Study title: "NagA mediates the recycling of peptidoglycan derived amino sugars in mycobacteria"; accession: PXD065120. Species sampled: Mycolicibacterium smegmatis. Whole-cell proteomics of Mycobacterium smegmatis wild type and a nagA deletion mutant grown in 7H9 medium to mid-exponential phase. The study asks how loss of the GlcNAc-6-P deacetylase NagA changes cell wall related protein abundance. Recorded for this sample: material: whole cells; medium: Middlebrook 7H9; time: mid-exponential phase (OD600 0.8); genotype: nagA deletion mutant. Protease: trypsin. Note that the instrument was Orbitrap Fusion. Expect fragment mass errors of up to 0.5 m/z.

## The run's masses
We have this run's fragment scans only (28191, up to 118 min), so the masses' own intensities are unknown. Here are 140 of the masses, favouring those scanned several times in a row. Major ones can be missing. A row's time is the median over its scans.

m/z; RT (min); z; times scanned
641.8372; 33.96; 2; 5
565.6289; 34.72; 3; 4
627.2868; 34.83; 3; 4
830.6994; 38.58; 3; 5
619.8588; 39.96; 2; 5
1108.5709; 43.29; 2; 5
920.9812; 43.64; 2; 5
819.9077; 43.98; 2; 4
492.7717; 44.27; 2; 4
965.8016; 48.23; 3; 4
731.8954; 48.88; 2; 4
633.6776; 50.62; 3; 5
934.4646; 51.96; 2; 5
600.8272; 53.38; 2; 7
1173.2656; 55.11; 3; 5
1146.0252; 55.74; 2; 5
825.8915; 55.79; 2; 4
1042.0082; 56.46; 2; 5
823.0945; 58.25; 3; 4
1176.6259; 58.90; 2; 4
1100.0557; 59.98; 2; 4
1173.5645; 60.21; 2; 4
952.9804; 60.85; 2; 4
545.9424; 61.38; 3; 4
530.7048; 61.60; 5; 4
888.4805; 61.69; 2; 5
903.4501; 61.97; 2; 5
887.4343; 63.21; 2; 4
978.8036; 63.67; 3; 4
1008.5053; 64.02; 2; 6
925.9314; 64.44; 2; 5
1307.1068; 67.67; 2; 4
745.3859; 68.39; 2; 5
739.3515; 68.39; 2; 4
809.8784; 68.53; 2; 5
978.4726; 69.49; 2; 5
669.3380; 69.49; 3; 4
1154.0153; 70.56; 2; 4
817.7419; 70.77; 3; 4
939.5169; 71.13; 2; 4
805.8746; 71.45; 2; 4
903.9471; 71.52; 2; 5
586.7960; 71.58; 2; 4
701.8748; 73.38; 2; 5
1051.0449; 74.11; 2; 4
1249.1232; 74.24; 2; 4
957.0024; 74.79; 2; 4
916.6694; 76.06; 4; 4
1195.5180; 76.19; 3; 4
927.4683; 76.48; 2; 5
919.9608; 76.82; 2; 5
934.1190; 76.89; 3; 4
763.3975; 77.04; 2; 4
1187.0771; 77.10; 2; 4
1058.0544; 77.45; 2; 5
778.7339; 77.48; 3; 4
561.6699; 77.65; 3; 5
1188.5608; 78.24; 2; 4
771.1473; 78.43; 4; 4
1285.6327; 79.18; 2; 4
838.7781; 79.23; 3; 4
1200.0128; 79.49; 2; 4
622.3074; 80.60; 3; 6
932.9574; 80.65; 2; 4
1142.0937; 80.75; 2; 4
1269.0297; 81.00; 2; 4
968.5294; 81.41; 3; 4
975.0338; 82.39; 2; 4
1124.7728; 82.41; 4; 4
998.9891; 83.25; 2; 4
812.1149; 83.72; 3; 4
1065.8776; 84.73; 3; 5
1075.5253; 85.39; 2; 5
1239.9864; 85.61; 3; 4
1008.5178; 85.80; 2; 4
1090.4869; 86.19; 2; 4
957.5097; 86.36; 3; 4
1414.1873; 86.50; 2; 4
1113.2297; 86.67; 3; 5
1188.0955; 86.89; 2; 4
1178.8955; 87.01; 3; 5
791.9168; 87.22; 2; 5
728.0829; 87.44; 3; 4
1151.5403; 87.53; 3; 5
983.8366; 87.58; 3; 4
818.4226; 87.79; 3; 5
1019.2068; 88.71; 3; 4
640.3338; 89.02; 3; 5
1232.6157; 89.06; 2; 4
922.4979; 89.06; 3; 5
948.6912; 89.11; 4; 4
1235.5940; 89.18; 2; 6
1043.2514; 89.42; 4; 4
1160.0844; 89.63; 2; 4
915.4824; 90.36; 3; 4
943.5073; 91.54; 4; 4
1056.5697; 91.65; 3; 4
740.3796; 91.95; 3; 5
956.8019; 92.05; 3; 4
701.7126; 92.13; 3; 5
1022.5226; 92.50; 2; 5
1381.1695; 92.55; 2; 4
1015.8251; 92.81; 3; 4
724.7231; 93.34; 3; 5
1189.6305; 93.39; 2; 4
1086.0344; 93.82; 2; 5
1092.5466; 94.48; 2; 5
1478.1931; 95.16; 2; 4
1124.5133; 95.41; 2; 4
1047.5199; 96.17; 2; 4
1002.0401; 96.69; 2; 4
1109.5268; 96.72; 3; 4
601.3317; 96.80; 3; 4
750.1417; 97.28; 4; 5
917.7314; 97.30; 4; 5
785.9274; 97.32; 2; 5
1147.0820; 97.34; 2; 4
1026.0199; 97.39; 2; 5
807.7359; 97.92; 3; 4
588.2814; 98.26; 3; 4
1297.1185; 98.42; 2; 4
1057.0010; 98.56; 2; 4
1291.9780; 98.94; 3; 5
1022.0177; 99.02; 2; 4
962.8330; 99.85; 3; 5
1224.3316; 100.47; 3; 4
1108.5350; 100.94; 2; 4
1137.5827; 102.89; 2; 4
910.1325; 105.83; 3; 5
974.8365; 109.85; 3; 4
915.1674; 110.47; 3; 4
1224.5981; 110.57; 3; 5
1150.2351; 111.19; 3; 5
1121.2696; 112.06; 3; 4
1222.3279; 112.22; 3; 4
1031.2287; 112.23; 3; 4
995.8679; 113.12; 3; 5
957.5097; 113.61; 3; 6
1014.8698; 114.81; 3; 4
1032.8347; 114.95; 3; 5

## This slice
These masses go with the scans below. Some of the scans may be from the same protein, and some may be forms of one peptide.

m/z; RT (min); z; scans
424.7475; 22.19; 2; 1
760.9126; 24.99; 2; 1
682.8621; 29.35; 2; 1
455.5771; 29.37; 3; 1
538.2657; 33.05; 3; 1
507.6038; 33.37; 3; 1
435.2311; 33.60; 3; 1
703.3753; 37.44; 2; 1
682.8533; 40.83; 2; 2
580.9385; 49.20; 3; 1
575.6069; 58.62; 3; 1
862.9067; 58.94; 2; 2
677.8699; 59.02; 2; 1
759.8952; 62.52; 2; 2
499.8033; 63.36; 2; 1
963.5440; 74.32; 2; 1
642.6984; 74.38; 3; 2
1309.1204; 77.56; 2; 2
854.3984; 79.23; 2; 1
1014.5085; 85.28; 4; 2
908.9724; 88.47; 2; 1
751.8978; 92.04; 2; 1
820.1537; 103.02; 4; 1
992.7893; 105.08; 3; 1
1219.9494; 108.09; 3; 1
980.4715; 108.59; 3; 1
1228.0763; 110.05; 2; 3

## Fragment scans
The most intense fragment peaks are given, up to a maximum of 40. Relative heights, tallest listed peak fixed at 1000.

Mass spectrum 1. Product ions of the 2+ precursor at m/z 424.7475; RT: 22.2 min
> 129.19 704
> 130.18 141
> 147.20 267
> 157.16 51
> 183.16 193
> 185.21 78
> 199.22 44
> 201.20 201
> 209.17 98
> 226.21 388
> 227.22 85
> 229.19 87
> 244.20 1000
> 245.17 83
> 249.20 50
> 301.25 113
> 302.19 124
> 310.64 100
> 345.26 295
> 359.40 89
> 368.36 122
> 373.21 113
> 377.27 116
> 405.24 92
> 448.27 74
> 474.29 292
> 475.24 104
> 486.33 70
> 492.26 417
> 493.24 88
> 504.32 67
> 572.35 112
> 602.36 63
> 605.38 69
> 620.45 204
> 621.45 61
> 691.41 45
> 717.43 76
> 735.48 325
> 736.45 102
Identified fragments:
y1-H2O 129.19
y1 147.20
a2 201.20
y2-H2O 226.21
b2 229.19
y2 244.20
y5 2+ 310.64
y3 345.26
y6-H2O 2+ 359.40
y6 2+ 368.36
y4-H2O 474.29
y4-H2O isotope 475.24
b4-H2O 486.33
y4 492.26
y4 isotope 493.24
b4 504.32
y5-H2O 602.36
b5 605.38
y5 620.45
y5 isotope 621.45
y6-H2O 717.43
y6 735.48
y6 isotope 736.45
Leading candidate: LDKFTPK
Posterior probability: 0.99
Protein: PgPepO oligopeptidase Metallo peptidase MEROPS family M13 (MSMEI_0227, I7FCS2)

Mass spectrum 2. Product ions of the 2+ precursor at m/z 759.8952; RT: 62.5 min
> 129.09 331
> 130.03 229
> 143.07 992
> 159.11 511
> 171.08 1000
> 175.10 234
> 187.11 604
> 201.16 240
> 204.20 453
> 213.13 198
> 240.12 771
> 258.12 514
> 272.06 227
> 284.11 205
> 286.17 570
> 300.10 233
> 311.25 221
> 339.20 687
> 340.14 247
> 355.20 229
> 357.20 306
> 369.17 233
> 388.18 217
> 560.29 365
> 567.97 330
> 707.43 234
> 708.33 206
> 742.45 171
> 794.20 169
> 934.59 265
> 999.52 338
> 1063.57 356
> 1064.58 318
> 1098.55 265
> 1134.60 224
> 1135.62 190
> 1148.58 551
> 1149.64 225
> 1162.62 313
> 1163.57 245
Identified fragments:
y1-H2O 129.09
a2 143.07
b2 171.08
y2 204.20
b3-H2O 240.12
b3 258.12
y3-NH3 300.10
b4-H2O 339.20
b4 357.20
y4 388.18
y6 560.29
y7 707.43
y9 934.59
y10 1063.57
y11 1162.62
y11 isotope 1163.57
Leading candidate: AVSVVENLM[Oxidation]GDALGK
Posterior probability: 0.99
Protein: PgPepO oligopeptidase Metallo peptidase MEROPS family M13 (MSMEI_0227, I7FCS2)

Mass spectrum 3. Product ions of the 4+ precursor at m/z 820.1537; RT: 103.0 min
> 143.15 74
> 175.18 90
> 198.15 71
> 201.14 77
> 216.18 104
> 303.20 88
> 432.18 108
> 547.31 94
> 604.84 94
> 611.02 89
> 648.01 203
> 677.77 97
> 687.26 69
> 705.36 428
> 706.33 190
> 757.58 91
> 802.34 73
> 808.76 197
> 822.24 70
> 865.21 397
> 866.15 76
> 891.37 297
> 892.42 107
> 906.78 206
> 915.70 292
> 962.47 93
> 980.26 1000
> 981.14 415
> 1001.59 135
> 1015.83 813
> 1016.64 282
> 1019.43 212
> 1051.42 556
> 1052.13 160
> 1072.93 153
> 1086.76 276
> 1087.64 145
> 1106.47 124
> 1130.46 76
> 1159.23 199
Identified fragments:
y1 175.18
y2 303.20
y3 432.18
y4 547.31
b15 3+ 611.02
y6-H2O 687.26
y6 705.36
y6 isotope 706.33
y7-H2O 802.34
b13 2+ 808.76
b14 2+ 865.21
y8 891.37
y8 isotope 892.42
b15 2+ 915.70
y9 or a8 962.47
b16 2+ 980.26
b17 2+ 1015.83
y10 1019.43
b18 2+ 1051.42
b19 2+ 1086.76
y11 1106.47
b20 2+ 1130.46
Leading candidate: LLYDRAEEQIRDLITEAAASGAADGTDEQR
Posterior probability: 0.99
Protein: PgPepO oligopeptidase Metallo peptidase MEROPS family M13 (MSMEI_0227, I7FCS2)

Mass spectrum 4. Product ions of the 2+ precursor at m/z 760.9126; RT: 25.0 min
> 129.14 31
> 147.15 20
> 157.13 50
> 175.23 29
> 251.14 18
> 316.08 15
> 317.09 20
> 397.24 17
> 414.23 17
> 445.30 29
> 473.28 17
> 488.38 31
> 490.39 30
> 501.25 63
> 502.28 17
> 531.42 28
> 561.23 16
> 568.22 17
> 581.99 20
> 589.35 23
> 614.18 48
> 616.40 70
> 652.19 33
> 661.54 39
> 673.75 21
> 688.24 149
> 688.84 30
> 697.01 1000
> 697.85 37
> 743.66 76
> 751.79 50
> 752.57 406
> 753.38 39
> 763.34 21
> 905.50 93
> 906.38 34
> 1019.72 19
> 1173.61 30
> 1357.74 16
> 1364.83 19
Identified fragments:
y1 147.15
b4-NH3 473.28
b4 490.39
b9 2+ 531.42
b5 589.35
y5 616.40
b12 2+ 688.24
p-H2O 2+ 751.79
b8 905.50
b8 isotope 906.38
b10-NH3 1173.61
b12-NH3 1357.74
Leading candidate: RGYIVNSDRELAK
Posterior probability: 0.99
Protein: PgPepO oligopeptidase Metallo peptidase MEROPS family M13 (MSMEI_0227, I7FCS2)

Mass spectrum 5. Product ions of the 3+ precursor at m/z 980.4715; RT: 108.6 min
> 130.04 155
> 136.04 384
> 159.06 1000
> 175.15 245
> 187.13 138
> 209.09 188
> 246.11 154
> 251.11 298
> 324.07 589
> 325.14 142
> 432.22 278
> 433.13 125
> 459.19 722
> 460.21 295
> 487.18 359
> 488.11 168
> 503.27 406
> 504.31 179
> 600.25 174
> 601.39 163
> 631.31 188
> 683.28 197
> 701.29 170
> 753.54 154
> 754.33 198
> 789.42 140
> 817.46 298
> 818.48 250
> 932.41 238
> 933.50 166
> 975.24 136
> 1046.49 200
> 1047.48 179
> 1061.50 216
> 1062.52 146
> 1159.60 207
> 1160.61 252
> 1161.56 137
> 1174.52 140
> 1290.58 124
Identified fragments:
imm(Y) 136.04
imm(W) 159.06
y1 175.15
b2-NH3 209.09
y2 246.11
b3-NH3 324.07
y3 432.22
b4-NH3 487.18
y4 503.27
y4 isotope 504.31
b5-NH3 600.25
y5 631.31
b6-NH3 701.29
y12 2+ 753.54
b7 789.42
y6 817.46
y7 932.41
y7 isotope 933.50
b10-H2O 1046.49
y8 1061.50
y8 isotope 1062.52
b11-H2O 1159.60
b11-NH3 1160.61
b11-NH3 isotope 1161.56
y9 1174.52
Leading candidate: QPDYLTAFAGLWASEDLEDWKAWAR
Posterior probability: 0.99
Protein: PgPepO oligopeptidase Metallo peptidase MEROPS family M13 (MSMEI_0227, I7FCS2)

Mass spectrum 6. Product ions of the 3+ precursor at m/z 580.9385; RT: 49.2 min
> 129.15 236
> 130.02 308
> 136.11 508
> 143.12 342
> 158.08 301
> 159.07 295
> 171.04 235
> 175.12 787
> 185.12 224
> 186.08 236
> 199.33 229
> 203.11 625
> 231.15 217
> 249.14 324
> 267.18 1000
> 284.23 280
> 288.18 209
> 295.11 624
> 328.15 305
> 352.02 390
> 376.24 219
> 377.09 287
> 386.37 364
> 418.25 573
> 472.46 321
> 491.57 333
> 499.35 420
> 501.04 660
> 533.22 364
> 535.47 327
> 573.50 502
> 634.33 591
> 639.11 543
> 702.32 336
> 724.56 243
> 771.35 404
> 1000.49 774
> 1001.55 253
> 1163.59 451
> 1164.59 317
Identified fragments:
imm(Y) 136.11
y1 175.12
a2 or y5 2+ 267.18
b2 295.11
b3 352.02
y7 2+ 386.37
y4 418.25
y9 2+ 472.46
y10 2+ 501.04
y5 533.22
y6 634.33
y12 2+ 639.11
y7 771.35
y10 1000.49
y10 isotope 1001.55
y11 1163.59
y11 isotope 1164.59
Leading candidate: M[Oxidation]FGLIYGGDHTDTAAR
Posterior probability: 0.99
Protein: PgPepO oligopeptidase Metallo peptidase MEROPS family M13 (MSMEI_0227, I7FCS2)

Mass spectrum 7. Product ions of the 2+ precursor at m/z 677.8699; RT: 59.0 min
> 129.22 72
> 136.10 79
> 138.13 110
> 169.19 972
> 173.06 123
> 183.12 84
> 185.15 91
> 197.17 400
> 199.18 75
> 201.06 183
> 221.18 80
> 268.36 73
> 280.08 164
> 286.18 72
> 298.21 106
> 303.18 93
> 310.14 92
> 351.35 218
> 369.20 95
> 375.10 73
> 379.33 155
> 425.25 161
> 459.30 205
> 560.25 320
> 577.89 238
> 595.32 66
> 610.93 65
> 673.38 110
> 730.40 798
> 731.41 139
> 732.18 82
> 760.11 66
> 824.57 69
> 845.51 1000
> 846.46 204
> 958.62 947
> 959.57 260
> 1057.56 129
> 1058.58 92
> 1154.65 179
Identified fragments:
a2 173.06
b2-H2O 183.12
b2 201.06
b3-H2O 280.08
y2-NH3 286.18
b3 298.21
y2 303.18
a4 369.20
b4-H2O 379.33
y4 459.30
y5 560.25
y11 2+ 577.89
y6 673.38
y7 730.40
y7 isotope 731.41
y8 845.51
y8 isotope 846.46
y9 958.62
y9 isotope 959.57
y10 1057.56
y10 isotope 1058.58
y11 1154.65
Leading candidate: EAPVIDGLTGVQR
Posterior probability: 0.99
Protein: PgPepO oligopeptidase Metallo peptidase MEROPS family M13 (MSMEI_0227, I7FCS2)

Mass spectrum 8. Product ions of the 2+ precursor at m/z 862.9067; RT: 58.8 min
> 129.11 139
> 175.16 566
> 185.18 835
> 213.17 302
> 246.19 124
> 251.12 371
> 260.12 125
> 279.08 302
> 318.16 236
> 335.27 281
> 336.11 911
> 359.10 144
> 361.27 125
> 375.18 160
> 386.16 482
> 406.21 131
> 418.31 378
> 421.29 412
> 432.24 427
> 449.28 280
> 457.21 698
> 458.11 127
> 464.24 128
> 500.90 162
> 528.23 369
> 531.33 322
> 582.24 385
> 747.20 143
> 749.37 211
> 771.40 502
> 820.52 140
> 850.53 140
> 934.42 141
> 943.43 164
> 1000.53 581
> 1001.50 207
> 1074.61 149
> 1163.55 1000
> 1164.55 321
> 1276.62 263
Compared with scan 6, this peptide measures about 15.99 Da lighter. Recurring here: that scan's y1, y4, y7, y10, y10 2+ and y11. Moved by the same mass: that scan's b2 to 279.08, b3 to 336.11.
Identified fragments:
y1 175.16
y2 246.19
a2 251.12
b2 279.08
b3-H2O 318.16
b3 336.11
y4 418.31
a4 421.29
b4 449.28
y10 2+ 500.90
y11 2+ 582.24
y7 771.40
y9 943.43
y10 1000.53
y10 isotope 1001.50
y11 1163.55
y11 isotope 1164.55
y12 1276.62
Leading candidate: MFGLIYGGDHTDTAAR
Posterior probability: 0.99
Protein: PgPepO oligopeptidase Metallo peptidase MEROPS family M13 (MSMEI_0227, I7FCS2)

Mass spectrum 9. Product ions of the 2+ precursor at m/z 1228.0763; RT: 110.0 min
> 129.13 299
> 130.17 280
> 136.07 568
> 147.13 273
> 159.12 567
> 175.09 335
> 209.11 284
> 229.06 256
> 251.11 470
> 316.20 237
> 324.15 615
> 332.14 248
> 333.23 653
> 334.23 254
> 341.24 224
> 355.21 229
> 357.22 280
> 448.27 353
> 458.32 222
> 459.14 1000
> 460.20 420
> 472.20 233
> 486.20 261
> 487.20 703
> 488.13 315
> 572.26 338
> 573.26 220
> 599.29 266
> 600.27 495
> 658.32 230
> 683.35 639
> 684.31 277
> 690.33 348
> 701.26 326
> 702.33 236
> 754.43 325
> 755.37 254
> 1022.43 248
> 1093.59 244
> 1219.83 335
Compared with scan 5, this peptide measures about 484.25 Da lighter. Moved by the same mass: that scan's y5 to 147.13 (y1 here), y6 to 333.23 (y2 here), y7 to 448.27 (y3 here), y9 to 690.33 (y5 here).
Identified fragments:
y1-H2O 129.13
imm(Y) 136.07
y1 147.13
imm(W) 159.12
b2-NH3 209.11
y2-NH3 316.20
b3-NH3 324.15
y2 333.23
b3 341.24
y3 448.27
b4-H2O 486.20
b4-NH3 487.20
b4-NH3 isotope 488.13
b5-H2O 599.29
b5-NH3 600.27
y5 690.33
b6-NH3 701.26
Leading candidate: QPDYLTAFAGLWASEDLEDWK
Posterior probability: 0.90
Protein: PgPepO oligopeptidase Metallo peptidase MEROPS family M13 (MSMEI_0227, I7FCS2)

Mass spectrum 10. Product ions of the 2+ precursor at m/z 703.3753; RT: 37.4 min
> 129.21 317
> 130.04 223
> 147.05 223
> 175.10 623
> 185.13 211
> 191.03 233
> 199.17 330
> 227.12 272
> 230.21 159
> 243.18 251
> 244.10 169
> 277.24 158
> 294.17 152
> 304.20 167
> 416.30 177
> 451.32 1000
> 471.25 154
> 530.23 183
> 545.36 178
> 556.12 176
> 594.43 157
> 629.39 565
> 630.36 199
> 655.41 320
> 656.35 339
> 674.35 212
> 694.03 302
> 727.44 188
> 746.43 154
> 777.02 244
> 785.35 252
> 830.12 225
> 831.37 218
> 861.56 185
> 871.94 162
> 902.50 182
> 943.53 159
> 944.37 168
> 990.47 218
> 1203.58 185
Identified fragments:
y1 175.10
a2 199.17
b2 227.12
y3 416.30
y7 2+ 451.32
y4 545.36
y5-H2O 656.35
y5 674.35
p-H2O 2+ 694.03
y6-H2O 727.44
b7 861.56
b8 990.47
a10 1203.58
Leading candidate: LLYDRAEEQIR
Posterior probability: 0.99
Protein: PgPepO oligopeptidase Metallo peptidase MEROPS family M13 (MSMEI_0227, I7FCS2)

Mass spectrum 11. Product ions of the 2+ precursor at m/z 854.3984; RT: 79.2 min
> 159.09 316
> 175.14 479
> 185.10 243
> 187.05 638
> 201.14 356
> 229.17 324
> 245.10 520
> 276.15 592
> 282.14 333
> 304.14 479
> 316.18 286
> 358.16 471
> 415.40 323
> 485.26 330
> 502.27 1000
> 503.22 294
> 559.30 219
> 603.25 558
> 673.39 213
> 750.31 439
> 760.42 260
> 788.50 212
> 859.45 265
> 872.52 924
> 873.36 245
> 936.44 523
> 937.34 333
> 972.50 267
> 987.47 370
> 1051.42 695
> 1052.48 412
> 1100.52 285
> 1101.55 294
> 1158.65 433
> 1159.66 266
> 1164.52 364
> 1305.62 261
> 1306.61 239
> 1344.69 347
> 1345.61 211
Identified fragments:
y1 175.14
b2 187.05
y2 276.15
b3-H2O 282.14
b4 415.40
y4-NH3 485.26
y4 502.27
y4 isotope 503.22
y5 603.25
y6 750.31
y7 936.44
y7 isotope 937.34
y8 1051.42
y8 isotope 1052.48
y9 1164.52
Leading candidate: VSIDELDWM[Oxidation]TPETR
Posterior probability: 0.99
Protein: PgPepO oligopeptidase Metallo peptidase MEROPS family M13 (MSMEI_0227, I7FCS2)

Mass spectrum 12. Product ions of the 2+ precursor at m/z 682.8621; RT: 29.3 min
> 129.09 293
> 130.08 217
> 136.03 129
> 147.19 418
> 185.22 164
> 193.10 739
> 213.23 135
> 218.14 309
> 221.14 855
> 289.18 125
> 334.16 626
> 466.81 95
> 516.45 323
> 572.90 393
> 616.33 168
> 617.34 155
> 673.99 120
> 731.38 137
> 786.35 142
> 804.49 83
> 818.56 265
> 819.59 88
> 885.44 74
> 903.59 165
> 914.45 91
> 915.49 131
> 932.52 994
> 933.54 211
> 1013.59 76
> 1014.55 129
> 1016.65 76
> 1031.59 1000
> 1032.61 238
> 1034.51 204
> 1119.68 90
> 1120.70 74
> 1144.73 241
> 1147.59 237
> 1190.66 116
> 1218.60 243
Identified fragments:
y1-H2O 129.09
imm(Y) 136.03
y1 147.19
a2 193.10
y2 218.14
b2 221.14
b3 334.16
y8 2+ 466.81
y9 2+ 516.45
y10 2+ 572.90
y5 or b6-H2O 616.33
p-H2O 2+ 673.99
y6 731.38
y7 818.56
y7 isotope 819.59
y8-H2O 914.45
y8-NH3 915.49
y8 932.52
y8 isotope 933.54
y9-H2O 1013.59
y9-NH3 1014.55
b9-H2O 1016.65
y9 1031.59
y9 isotope 1032.61
b9 1034.51
y10 1144.73
b10 1147.59
a11 1190.66
b11 1218.60
Leading candidate: GYIVNSDRELAK
Posterior probability: 0.99
Protein: PgPepO oligopeptidase Metallo peptidase MEROPS family M13 (MSMEI_0227, I7FCS2)

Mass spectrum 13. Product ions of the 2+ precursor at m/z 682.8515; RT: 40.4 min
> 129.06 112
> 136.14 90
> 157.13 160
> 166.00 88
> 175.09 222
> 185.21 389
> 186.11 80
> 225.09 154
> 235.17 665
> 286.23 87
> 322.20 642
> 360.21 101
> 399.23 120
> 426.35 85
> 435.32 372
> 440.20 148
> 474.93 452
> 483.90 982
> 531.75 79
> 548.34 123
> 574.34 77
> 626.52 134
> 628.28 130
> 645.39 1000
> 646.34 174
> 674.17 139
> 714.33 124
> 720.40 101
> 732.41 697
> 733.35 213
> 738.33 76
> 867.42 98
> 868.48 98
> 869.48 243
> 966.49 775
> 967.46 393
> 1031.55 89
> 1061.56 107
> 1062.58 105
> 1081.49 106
Identified fragments:
a2 or y1-H2O 157.13
y1 175.09
b2 185.21
y2 322.20
b4 399.23
y7-H2O 2+ 426.35
y7 2+ 435.32
y8-H2O 2+ 474.93
y8 2+ 483.90
y4 548.34
y11 2+ 626.52
y5-NH3 628.28
y5 645.39
y5 isotope 646.34
p-H2O 2+ 674.17
y6-H2O 714.33
b7 720.40
y6 732.41
y6 isotope 733.35
y7 869.48
y8 966.49
y8 isotope 967.46
y9 1081.49
Leading candidate: LAVDPHSPPEFR
Posterior probability: 0.99
Protein: PgPepO oligopeptidase Metallo peptidase MEROPS family M13 (MSMEI_0227, I7FCS2)

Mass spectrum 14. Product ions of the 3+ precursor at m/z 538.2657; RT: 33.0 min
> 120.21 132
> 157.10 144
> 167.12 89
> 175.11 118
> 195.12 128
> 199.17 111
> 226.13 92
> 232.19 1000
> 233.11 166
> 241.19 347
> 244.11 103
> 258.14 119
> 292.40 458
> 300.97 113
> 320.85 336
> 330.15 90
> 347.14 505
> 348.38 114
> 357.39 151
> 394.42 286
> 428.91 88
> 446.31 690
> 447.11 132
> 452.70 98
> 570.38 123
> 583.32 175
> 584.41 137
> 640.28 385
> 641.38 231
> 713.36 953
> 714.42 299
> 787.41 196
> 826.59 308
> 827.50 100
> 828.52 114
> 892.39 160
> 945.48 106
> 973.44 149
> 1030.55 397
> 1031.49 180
Identified fragments:
imm(F) 120.21
y1-H2O 157.10
y1 175.11
y2 232.19
b2-NH3 241.19
b2 258.14
y5 2+ 292.40
y8 3+ 300.97
y6 2+ 320.85
y3-NH3 330.15
y3 347.14
b6 2+ 357.39
y7 2+ 394.42
y4 446.31
y12 3+ 452.70
y5 583.32
y6 640.28
b6 713.36
b6 isotope 714.42
y7 787.41
b8 973.44
b9 1030.55
b9 isotope 1031.49
Leading candidate: TRPQDDLFGHVN[Deamidated]GR
Posterior probability: 0.98
Protein: PgPepO oligopeptidase Metallo peptidase MEROPS family M13 (MSMEI_0227, I7FCS2)

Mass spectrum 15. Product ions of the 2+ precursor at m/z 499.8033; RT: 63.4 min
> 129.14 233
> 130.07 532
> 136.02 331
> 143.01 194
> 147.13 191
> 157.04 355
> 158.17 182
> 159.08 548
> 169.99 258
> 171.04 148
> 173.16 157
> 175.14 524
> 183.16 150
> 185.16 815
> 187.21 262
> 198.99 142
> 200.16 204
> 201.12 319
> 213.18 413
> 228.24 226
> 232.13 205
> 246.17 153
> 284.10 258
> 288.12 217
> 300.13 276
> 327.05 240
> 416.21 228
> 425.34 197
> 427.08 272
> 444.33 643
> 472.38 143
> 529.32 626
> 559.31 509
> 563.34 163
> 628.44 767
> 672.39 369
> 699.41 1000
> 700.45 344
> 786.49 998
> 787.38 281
Identified fragments:
y1-H2O 157.04
a2 159.08
y1 175.14
y2 288.12
b3 300.13
y3 416.21
y4 529.32
y5 628.44
y6 699.41
y6 isotope 700.45
Leading candidate: ADIAVLQLR
Posterior probability: 0.99
Protein: Serine protease PepA (MSMEI_6124, I7GGA6)

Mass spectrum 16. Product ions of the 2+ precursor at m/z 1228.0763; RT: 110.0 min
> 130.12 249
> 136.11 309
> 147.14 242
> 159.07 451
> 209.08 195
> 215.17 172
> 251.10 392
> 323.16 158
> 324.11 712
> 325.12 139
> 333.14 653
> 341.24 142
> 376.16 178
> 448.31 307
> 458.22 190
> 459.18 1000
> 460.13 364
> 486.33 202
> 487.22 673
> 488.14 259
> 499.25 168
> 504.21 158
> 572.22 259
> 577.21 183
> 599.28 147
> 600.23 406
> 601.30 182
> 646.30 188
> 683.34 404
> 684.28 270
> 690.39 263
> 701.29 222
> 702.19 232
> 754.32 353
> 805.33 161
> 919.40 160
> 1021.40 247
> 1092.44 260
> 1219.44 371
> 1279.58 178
Same precursor as scan 9 and at about the same time. Recurring here: scan 9's b3, y1, y2, y3 and y5.
Identified fragments:
y1-NH3 130.12
imm(Y) 136.11
y1 147.14
imm(W) 159.07
b2-NH3 209.08
b3-H2O 323.16
b3-NH3 324.11
y2 333.14
b3 341.24
y3 448.31
b4-H2O 486.33
b4-NH3 487.22
b4-NH3 isotope 488.14
b4 504.21
y4 577.21
b5-H2O 599.28
b5-NH3 600.23
b5-NH3 isotope 601.30
y5 690.39
b6-NH3 701.29
y6 805.33
b8-NH3 919.40
y8 1021.40
y9 1092.44
p-H2O 2+ 1219.44
Leading candidate: QPDYLTAFAGLWASEDLEDWK
Posterior probability: 0.99
Protein: PgPepO oligopeptidase Metallo peptidase MEROPS family M13 (MSMEI_0227, I7FCS2)

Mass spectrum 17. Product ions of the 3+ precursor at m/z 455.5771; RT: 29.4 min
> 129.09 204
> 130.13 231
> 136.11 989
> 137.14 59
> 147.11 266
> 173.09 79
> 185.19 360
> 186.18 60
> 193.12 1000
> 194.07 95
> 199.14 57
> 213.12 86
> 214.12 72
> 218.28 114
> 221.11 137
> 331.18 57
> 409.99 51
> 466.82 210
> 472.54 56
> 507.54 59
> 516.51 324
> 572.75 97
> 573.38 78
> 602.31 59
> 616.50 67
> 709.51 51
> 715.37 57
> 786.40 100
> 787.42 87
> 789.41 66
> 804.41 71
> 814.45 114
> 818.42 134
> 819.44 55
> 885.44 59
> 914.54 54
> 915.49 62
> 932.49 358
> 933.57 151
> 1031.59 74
The same neutral mass as scan 12, in a different charge state and at about the same time. Recurring here: scan 12's y1, y2, y7, y8, y8 2+, y9, y9 2+ and y10 2+.
Identified fragments:
y1-H2O 129.09
y1-NH3 130.13
imm(Y) 136.11
y1 147.11
a2 193.12
y2 218.28
b2 221.11
y3 331.18
y7 2+ 409.99
y8 2+ 466.82
y9 2+ 516.51
y10 2+ 572.75
y5 616.50
y7 818.42
y7 isotope 819.44
y8-H2O 914.54
y8-NH3 915.49
y8 932.49
y8 isotope 933.57
y9 1031.59
Leading candidate: GYIVNSDRELAK
Posterior probability: 0.99
Protein: PgPepO oligopeptidase Metallo peptidase MEROPS family M13 (MSMEI_0227, I7FCS2)

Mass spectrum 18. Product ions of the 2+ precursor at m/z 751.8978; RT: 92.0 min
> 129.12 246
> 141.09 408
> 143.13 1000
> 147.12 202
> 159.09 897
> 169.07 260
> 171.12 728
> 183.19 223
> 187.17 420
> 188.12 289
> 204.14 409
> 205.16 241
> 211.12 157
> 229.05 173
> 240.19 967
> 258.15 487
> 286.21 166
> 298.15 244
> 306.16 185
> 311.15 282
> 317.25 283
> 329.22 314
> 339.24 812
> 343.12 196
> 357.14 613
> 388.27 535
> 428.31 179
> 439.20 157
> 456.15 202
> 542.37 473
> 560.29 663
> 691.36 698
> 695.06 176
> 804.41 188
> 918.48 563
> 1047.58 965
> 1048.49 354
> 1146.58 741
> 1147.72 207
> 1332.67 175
Compared with scan 2, the neutral mass is about 15.99 Da lighter. Recurring here: that scan's b2, b3, b4, y2, y4 and y6. Moved by the same mass: scan 2's y7 to 691.36, y9 to 918.48, y10 to 1047.58, y11 to 1146.58.
Identified fragments:
y1-H2O 129.12
a2 143.13
y1 147.12
b2 171.12
y2 204.14
b3-H2O 240.19
b3 258.15
y3 317.25
a4 329.22
b4-H2O 339.24
b4 357.14
y4 388.27
a5 428.31
b5 456.15
y6 560.29
y7 691.36
y8 804.41
y9 918.48
y10 1047.58
y10 isotope 1048.49
y11 1146.58
y11 isotope 1147.72
y13 1332.67
Leading candidate: AVSVVENLMGDALGK
Posterior probability: 0.99
Protein: PgPepO oligopeptidase Metallo peptidase MEROPS family M13 (MSMEI_0227, I7FCS2)

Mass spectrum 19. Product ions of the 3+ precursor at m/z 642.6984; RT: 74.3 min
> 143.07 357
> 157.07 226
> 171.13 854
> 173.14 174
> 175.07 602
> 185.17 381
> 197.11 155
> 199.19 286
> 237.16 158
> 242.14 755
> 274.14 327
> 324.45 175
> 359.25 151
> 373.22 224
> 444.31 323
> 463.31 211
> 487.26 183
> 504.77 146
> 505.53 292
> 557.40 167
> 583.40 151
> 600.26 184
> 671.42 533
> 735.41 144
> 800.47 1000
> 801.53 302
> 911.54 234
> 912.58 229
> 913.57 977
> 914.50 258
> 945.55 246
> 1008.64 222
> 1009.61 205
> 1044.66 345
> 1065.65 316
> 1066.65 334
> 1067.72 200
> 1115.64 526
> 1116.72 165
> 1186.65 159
Identified fragments:
y1-H2O 157.07
a2 171.13
y1 175.07
b2 199.19
y2 274.14
y5 487.26
y10 2+ 504.77
y6 600.26
y9 911.54
y10 1008.64
y11 1065.65
Leading candidate: TPSPEVHIGPPTLLGVGVR
Posterior probability: 0.99
Protein: Serine protease PepA (MSMEI_6124, I7GGA6)

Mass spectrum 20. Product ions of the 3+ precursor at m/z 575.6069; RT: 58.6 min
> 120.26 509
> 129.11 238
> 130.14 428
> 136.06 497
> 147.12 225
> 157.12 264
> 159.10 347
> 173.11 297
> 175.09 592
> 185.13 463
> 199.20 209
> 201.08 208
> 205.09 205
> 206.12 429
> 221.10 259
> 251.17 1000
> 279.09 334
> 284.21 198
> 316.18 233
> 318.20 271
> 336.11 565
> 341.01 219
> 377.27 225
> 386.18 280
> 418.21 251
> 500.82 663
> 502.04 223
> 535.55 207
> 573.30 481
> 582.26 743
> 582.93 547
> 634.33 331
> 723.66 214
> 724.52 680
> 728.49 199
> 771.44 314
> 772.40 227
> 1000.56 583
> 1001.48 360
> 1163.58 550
Same neutral mass as scan 8, at another charge and at about the same time. Shared peaks include scan 8's b3, y1, y4, y7, y10, y10 2+, y11 and y11 2+.
Identified fragments:
imm(F) 120.26
imm(Y) 136.06
y1-H2O 157.12
y3 2+ 159.10
y1 175.09
a2 251.17
b2 279.09
b3 336.11
y7 2+ 386.18
y4 418.21
y10 2+ 500.82
y11 2+ 582.26
y6 634.33
y14 2+ 723.66
y7 771.44
y10 1000.56
y10 isotope 1001.48
y11 1163.58
Leading candidate: MFGLIYGGDHTDTAAR
Posterior probability: 0.99
Protein: PgPepO oligopeptidase Metallo peptidase MEROPS family M13 (MSMEI_0227, I7FCS2)

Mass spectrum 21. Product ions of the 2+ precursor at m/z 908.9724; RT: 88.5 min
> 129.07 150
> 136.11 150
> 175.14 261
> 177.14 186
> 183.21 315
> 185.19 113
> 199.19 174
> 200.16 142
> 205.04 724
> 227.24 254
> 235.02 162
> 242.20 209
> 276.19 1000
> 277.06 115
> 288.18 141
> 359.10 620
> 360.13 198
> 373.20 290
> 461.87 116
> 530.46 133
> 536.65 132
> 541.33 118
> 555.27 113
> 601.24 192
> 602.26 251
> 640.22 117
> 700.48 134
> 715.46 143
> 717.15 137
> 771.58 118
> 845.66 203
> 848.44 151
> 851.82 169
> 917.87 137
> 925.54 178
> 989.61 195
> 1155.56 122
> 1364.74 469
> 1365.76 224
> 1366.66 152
Identified fragments:
y1 175.14
a2 177.14
b2 205.04
b3 276.19
y2 288.18
y4 530.46
y5 601.24
y6 700.48
y7 or y14 2+ 771.58
y9 989.61
Leading candidate: GFAIPINDAM[Oxidation]AVANQIR
Posterior probability: 0.99
Protein: Serine protease PepA (MSMEI_6124, I7GGA6)

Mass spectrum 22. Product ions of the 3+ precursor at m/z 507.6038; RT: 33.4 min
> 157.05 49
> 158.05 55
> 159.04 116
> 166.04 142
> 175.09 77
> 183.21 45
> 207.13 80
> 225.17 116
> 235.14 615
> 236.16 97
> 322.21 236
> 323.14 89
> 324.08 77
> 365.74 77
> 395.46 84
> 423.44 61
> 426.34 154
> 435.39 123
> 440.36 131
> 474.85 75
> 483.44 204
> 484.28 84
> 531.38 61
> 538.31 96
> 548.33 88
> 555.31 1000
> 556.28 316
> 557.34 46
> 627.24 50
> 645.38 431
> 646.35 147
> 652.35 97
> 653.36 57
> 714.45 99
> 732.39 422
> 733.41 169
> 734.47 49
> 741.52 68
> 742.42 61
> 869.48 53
Against scan 13, the neutral mass is about 156.10 Da heavier. The peaks in common include that scan's y1, y2, y4, y5, y6, y7 and y7 2+. Moved by the same mass: scan 13's b4 to 555.31 (b5 here).
Identified fragments:
y1-H2O 157.05
y1-NH3 158.05
y1 175.09
y2 322.21
b7 2+ 395.46
y7-H2O 2+ 426.34
y7 2+ 435.39
b4 440.36
y8-H2O 2+ 474.85
b5-NH3 538.31
y4 548.33
b5 555.31
b5 isotope 556.28
y5-H2O 627.24
y5 645.38
y5 isotope 646.35
b6 652.35
y6 732.39
y6 isotope 733.41
y7 869.48
Leading candidate: RLAVDPHSPPEFR
Posterior probability: 0.99
Protein: PgPepO oligopeptidase Metallo peptidase MEROPS family M13 (MSMEI_0227, I7FCS2)

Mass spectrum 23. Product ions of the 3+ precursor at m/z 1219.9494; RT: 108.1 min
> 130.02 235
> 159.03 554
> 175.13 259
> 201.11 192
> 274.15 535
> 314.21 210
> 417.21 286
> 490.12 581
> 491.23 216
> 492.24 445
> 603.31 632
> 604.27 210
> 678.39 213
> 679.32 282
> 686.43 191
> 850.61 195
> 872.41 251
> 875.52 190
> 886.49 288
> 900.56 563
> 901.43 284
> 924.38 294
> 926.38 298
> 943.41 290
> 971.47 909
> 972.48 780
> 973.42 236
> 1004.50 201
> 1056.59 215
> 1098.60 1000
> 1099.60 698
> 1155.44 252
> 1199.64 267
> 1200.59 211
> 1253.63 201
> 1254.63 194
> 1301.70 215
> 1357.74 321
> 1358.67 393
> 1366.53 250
Identified fragments:
imm(W) 159.03
y1 175.13
y2 274.15
b4 490.12
b4 isotope 491.23
b5 603.31
b5 isotope 604.27
y13 2+ 679.32
y6 686.43
a8 872.41
y8 886.49
b8 900.56
b8 isotope 901.43
b17-H2O 2+ or a9 943.41
b9 971.47
y10 1098.60
y10 isotope 1099.60
y11 1199.64
y11 isotope 1200.59
y13 1357.74
Leading candidate: RFADLPAEAPGFDWSGWVQGLGTTPDTVAELVVR
Posterior probability: 0.90
Protein: PgPepO oligopeptidase Metallo peptidase MEROPS family M13 (MSMEI_0227, I7FCS2)

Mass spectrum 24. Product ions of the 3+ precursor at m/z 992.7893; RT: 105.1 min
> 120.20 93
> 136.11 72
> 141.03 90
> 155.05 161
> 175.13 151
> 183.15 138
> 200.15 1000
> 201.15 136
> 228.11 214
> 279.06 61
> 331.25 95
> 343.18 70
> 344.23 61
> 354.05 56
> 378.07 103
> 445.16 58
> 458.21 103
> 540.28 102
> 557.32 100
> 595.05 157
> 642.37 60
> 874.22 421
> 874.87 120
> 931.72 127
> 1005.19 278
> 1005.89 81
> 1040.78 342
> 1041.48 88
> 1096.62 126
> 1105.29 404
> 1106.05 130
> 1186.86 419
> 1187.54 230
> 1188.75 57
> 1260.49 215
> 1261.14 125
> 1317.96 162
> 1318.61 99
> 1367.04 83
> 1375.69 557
Identified fragments:
imm(F) 120.20
imm(Y) 136.11
y1 175.13
a2 200.15
b2 228.11
y4 2+ 279.06
y2 331.25
b3 343.18
b4 458.21
y4-NH3 540.28
y4 557.32
y9 2+ 595.05
y14 2+ 874.22
y15 2+ 931.72
y16 2+ 1005.19
y17 2+ 1040.78
y8-H2O 1041.48
y18 2+ 1105.29
y19 2+ 1186.86
y20 2+ 1260.49
y21 2+ 1317.96
Leading candidate: NIDDFYEAFDVTENDELFLEPERR
Posterior probability: 0.99
Protein: PgPepO oligopeptidase Metallo peptidase MEROPS family M13 (MSMEI_0227, I7FCS2)

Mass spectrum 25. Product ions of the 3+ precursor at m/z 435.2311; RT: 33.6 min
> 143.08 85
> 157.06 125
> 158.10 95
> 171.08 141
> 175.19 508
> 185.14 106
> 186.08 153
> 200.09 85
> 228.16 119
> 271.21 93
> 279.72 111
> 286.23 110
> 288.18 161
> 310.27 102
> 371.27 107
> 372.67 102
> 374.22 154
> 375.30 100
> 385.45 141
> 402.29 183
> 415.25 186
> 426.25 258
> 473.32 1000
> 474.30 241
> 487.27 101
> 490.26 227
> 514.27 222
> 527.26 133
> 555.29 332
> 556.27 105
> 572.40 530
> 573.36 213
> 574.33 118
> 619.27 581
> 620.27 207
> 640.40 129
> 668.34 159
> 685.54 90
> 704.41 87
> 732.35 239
Identified fragments:
y1 175.19
a2 200.09
b2 228.16
y2-NH3 271.21
y2 288.18
b5 2+ 310.27
y3 402.29
y4 473.32
y4 isotope 474.30
b4 490.26
y5 572.40
y5 isotope 573.36
b5 619.27
b5 isotope 620.27
y6 685.54
b6 732.35
Leading candidate: ARM[Oxidation]DELVANLR
Posterior probability: 0.99
Protein: PgPepO oligopeptidase Metallo peptidase MEROPS family M13 (MSMEI_0227, I7FCS2)

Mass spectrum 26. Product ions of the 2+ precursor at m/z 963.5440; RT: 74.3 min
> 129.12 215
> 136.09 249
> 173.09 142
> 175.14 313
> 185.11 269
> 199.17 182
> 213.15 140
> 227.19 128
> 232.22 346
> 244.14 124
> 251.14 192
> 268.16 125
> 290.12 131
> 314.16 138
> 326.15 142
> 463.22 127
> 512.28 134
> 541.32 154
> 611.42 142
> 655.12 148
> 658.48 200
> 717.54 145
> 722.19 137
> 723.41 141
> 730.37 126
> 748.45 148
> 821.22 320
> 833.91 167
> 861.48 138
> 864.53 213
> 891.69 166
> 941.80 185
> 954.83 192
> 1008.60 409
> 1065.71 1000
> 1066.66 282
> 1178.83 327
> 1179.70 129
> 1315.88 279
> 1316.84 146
The same neutral mass as scan 19, in a different charge state and at about the same time. Shared peaks include that scan's b2, y1, y10 and y11.
Identified fragments:
y1 175.14
b2 199.17
b3-H2O 268.16
y3-NH3 314.16
b5 512.28
b6 611.42
y13 2+ 658.48
b7-H2O 730.37
b7 748.45
y16 2+ 821.22
b8 861.48
y17 2+ 864.53
p-H2O 2+ 954.83
y10 1008.60
y11 1065.71
y11 isotope 1066.66
y12 1178.83
y12 isotope 1179.70
y13 1315.88
y13 isotope 1316.84
Leading candidate: TPSPEVHIGPPTLLGVGVR
Posterior probability: 0.90
Protein: Serine protease PepA (MSMEI_6124, I7GGA6)

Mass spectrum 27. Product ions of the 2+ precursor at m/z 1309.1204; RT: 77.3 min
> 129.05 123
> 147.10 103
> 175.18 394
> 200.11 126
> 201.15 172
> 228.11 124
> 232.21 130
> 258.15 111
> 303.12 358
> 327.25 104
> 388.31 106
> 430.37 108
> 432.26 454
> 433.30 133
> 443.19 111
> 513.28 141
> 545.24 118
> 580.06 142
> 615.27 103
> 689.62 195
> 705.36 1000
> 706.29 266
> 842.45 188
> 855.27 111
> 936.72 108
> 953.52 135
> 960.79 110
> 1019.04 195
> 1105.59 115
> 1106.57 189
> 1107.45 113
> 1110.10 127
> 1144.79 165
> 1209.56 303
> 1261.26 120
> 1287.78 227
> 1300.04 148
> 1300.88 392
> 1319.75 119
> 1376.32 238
Compared with scan 3, the neutral mass is about 660.36 Da lighter. Shared peaks include that scan's y1, y2, y3, y6 and y11.
Identified fragments:
y1 175.18
b2 201.15
y2 303.12
y3 432.26
y3 isotope 433.30
y6 705.36
y6 isotope 706.29
b7 842.45
y11 1106.57
y11 isotope 1107.45
y22 2+ 1144.79
y23 2+ 1209.56
p-H2O 2+ 1300.04
y14 1319.75
Leading candidate: AEEQIRDLITEAAASGAADGTDEQR
Posterior probability: 0.90
Protein: PgPepO oligopeptidase Metallo peptidase MEROPS family M13 (MSMEI_0227, I7FCS2)

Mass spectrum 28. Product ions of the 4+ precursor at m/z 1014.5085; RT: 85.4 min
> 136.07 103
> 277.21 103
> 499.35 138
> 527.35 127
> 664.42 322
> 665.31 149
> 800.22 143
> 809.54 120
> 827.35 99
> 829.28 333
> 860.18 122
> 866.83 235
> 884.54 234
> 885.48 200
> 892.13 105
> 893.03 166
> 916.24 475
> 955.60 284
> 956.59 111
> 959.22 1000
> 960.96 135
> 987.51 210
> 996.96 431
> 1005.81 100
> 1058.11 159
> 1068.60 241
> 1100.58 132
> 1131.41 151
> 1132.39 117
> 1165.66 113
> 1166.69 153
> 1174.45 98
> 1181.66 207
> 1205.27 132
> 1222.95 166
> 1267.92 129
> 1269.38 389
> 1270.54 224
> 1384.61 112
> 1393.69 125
Identified fragments:
imm(Y) 136.07
b2 277.21
a4 499.35
b4 527.35
y6 664.42
y6 isotope 665.31
y7-H2O or y21-H2O 3+ 809.54
y7 827.35
y8 884.54
b23 3+ 892.13
b24 3+ 916.24
y9 955.60
y9 isotope 956.59
b25 3+ 959.22
b9 987.51
b26 3+ or b18-NH3 2+ 996.96
b28 3+ 1058.11
y10 1068.60
b10 1100.58
b30 3+ or b20-H2O 2+ 1131.41
y11 1181.66
b21 2+ 1205.27
y21 2+ or y33 3+ 1222.95
b22 2+ 1269.38
Leading candidate: YLLHMGQSGIGLPDESYFRDEQHAEILAGYPVHIAK
Posterior probability: 0.90
Protein: PgPepO oligopeptidase Metallo peptidase MEROPS family M13 (MSMEI_0227, I7FCS2)

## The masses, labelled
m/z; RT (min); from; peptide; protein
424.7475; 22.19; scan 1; LDKFTPK; PgPepO oligopeptidase Metallo peptidase MEROPS family M13 (I7FCS2)
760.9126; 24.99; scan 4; RGYIVNSDRELAK; PgPepO oligopeptidase Metallo peptidase MEROPS family M13 (I7FCS2)
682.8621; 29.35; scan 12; GYIVNSDRELAK; PgPepO oligopeptidase Metallo peptidase MEROPS family M13 (I7FCS2)
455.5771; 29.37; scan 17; GYIVNSDRELAK; PgPepO oligopeptidase Metallo peptidase MEROPS family M13 (I7FCS2)
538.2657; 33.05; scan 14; TRPQDDLFGHVN[Deamidated]GR; PgPepO oligopeptidase Metallo peptidase MEROPS family M13 (I7FCS2)
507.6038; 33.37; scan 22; RLAVDPHSPPEFR; PgPepO oligopeptidase Metallo peptidase MEROPS family M13 (I7FCS2)
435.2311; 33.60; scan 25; ARM[Oxidation]DELVANLR; PgPepO oligopeptidase Metallo peptidase MEROPS family M13 (I7FCS2)
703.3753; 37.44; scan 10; LLYDRAEEQIR; PgPepO oligopeptidase Metallo peptidase MEROPS family M13 (I7FCS2)
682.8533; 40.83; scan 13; LAVDPHSPPEFR; PgPepO oligopeptidase Metallo peptidase MEROPS family M13 (I7FCS2)
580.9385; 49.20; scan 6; M[Oxidation]FGLIYGGDHTDTAAR; PgPepO oligopeptidase Metallo peptidase MEROPS family M13 (I7FCS2)
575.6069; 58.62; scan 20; MFGLIYGGDHTDTAAR; PgPepO oligopeptidase Metallo peptidase MEROPS family M13 (I7FCS2)
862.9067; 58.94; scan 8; MFGLIYGGDHTDTAAR; PgPepO oligopeptidase Metallo peptidase MEROPS family M13 (I7FCS2)
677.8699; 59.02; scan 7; EAPVIDGLTGVQR; PgPepO oligopeptidase Metallo peptidase MEROPS family M13 (I7FCS2)
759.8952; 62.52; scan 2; AVSVVENLM[Oxidation]GDALGK; PgPepO oligopeptidase Metallo peptidase MEROPS family M13 (I7FCS2)
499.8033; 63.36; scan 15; ADIAVLQLR; Serine protease PepA (I7GGA6)
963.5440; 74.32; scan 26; TPSPEVHIGPPTLLGVGVR; Serine protease PepA (I7GGA6)
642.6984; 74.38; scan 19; TPSPEVHIGPPTLLGVGVR; Serine protease PepA (I7GGA6)
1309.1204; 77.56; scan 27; AEEQIRDLITEAAASGAADGTDEQR; PgPepO oligopeptidase Metallo peptidase MEROPS family M13 (I7FCS2)
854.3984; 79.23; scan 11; VSIDELDWM[Oxidation]TPETR; PgPepO oligopeptidase Metallo peptidase MEROPS family M13 (I7FCS2)
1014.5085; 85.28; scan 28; YLLHMGQSGIGLPDESYFRDEQHAEILAGYPVHIAK; PgPepO oligopeptidase Metallo peptidase MEROPS family M13 (I7FCS2)
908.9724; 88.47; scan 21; GFAIPINDAM[Oxidation]AVANQIR; Serine protease PepA (I7GGA6)
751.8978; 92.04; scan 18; AVSVVENLMGDALGK; PgPepO oligopeptidase Metallo peptidase MEROPS family M13 (I7FCS2)
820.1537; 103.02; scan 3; LLYDRAEEQIRDLITEAAASGAADGTDEQR; PgPepO oligopeptidase Metallo peptidase MEROPS family M13 (I7FCS2)
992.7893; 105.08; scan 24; NIDDFYEAFDVTENDELFLEPERR; PgPepO oligopeptidase Metallo peptidase MEROPS family M13 (I7FCS2)
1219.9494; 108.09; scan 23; RFADLPAEAPGFDWSGWVQGLGTTPDTVAELVVR; PgPepO oligopeptidase Metallo peptidase MEROPS family M13 (I7FCS2)
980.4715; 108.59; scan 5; QPDYLTAFAGLWASEDLEDWKAWAR; PgPepO oligopeptidase Metallo peptidase MEROPS family M13 (I7FCS2)
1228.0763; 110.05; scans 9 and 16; QPDYLTAFAGLWASEDLEDWK; PgPepO oligopeptidase Metallo peptidase MEROPS family M13 (I7FCS2)

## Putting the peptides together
- Scans 1, 2, 3, 4, 5, 6, 7, 8, 9, 10, 11, 12, 13, 14, 16, 17, 18, 20, 22, 23, 24, 25, 27 and 28: 19 peptides of PgPepO oligopeptidase Metallo peptidase MEROPS family M13 (MSMEI_0227, I7FCS2). These scans cover residues 27-40, 59-88, 156-207, 236-294, 334-348, 361-371, 376-389, 396-402, 428-440, 586-598, 619-631 and 638-661 of its 666 residues.
- Scans 15, 19, 21 and 26: 3 peptides of Serine protease PepA (MSMEI_6124, I7GGA6). These scans cover residues 124-132, 239-255 and 258-276 of its 356 residues.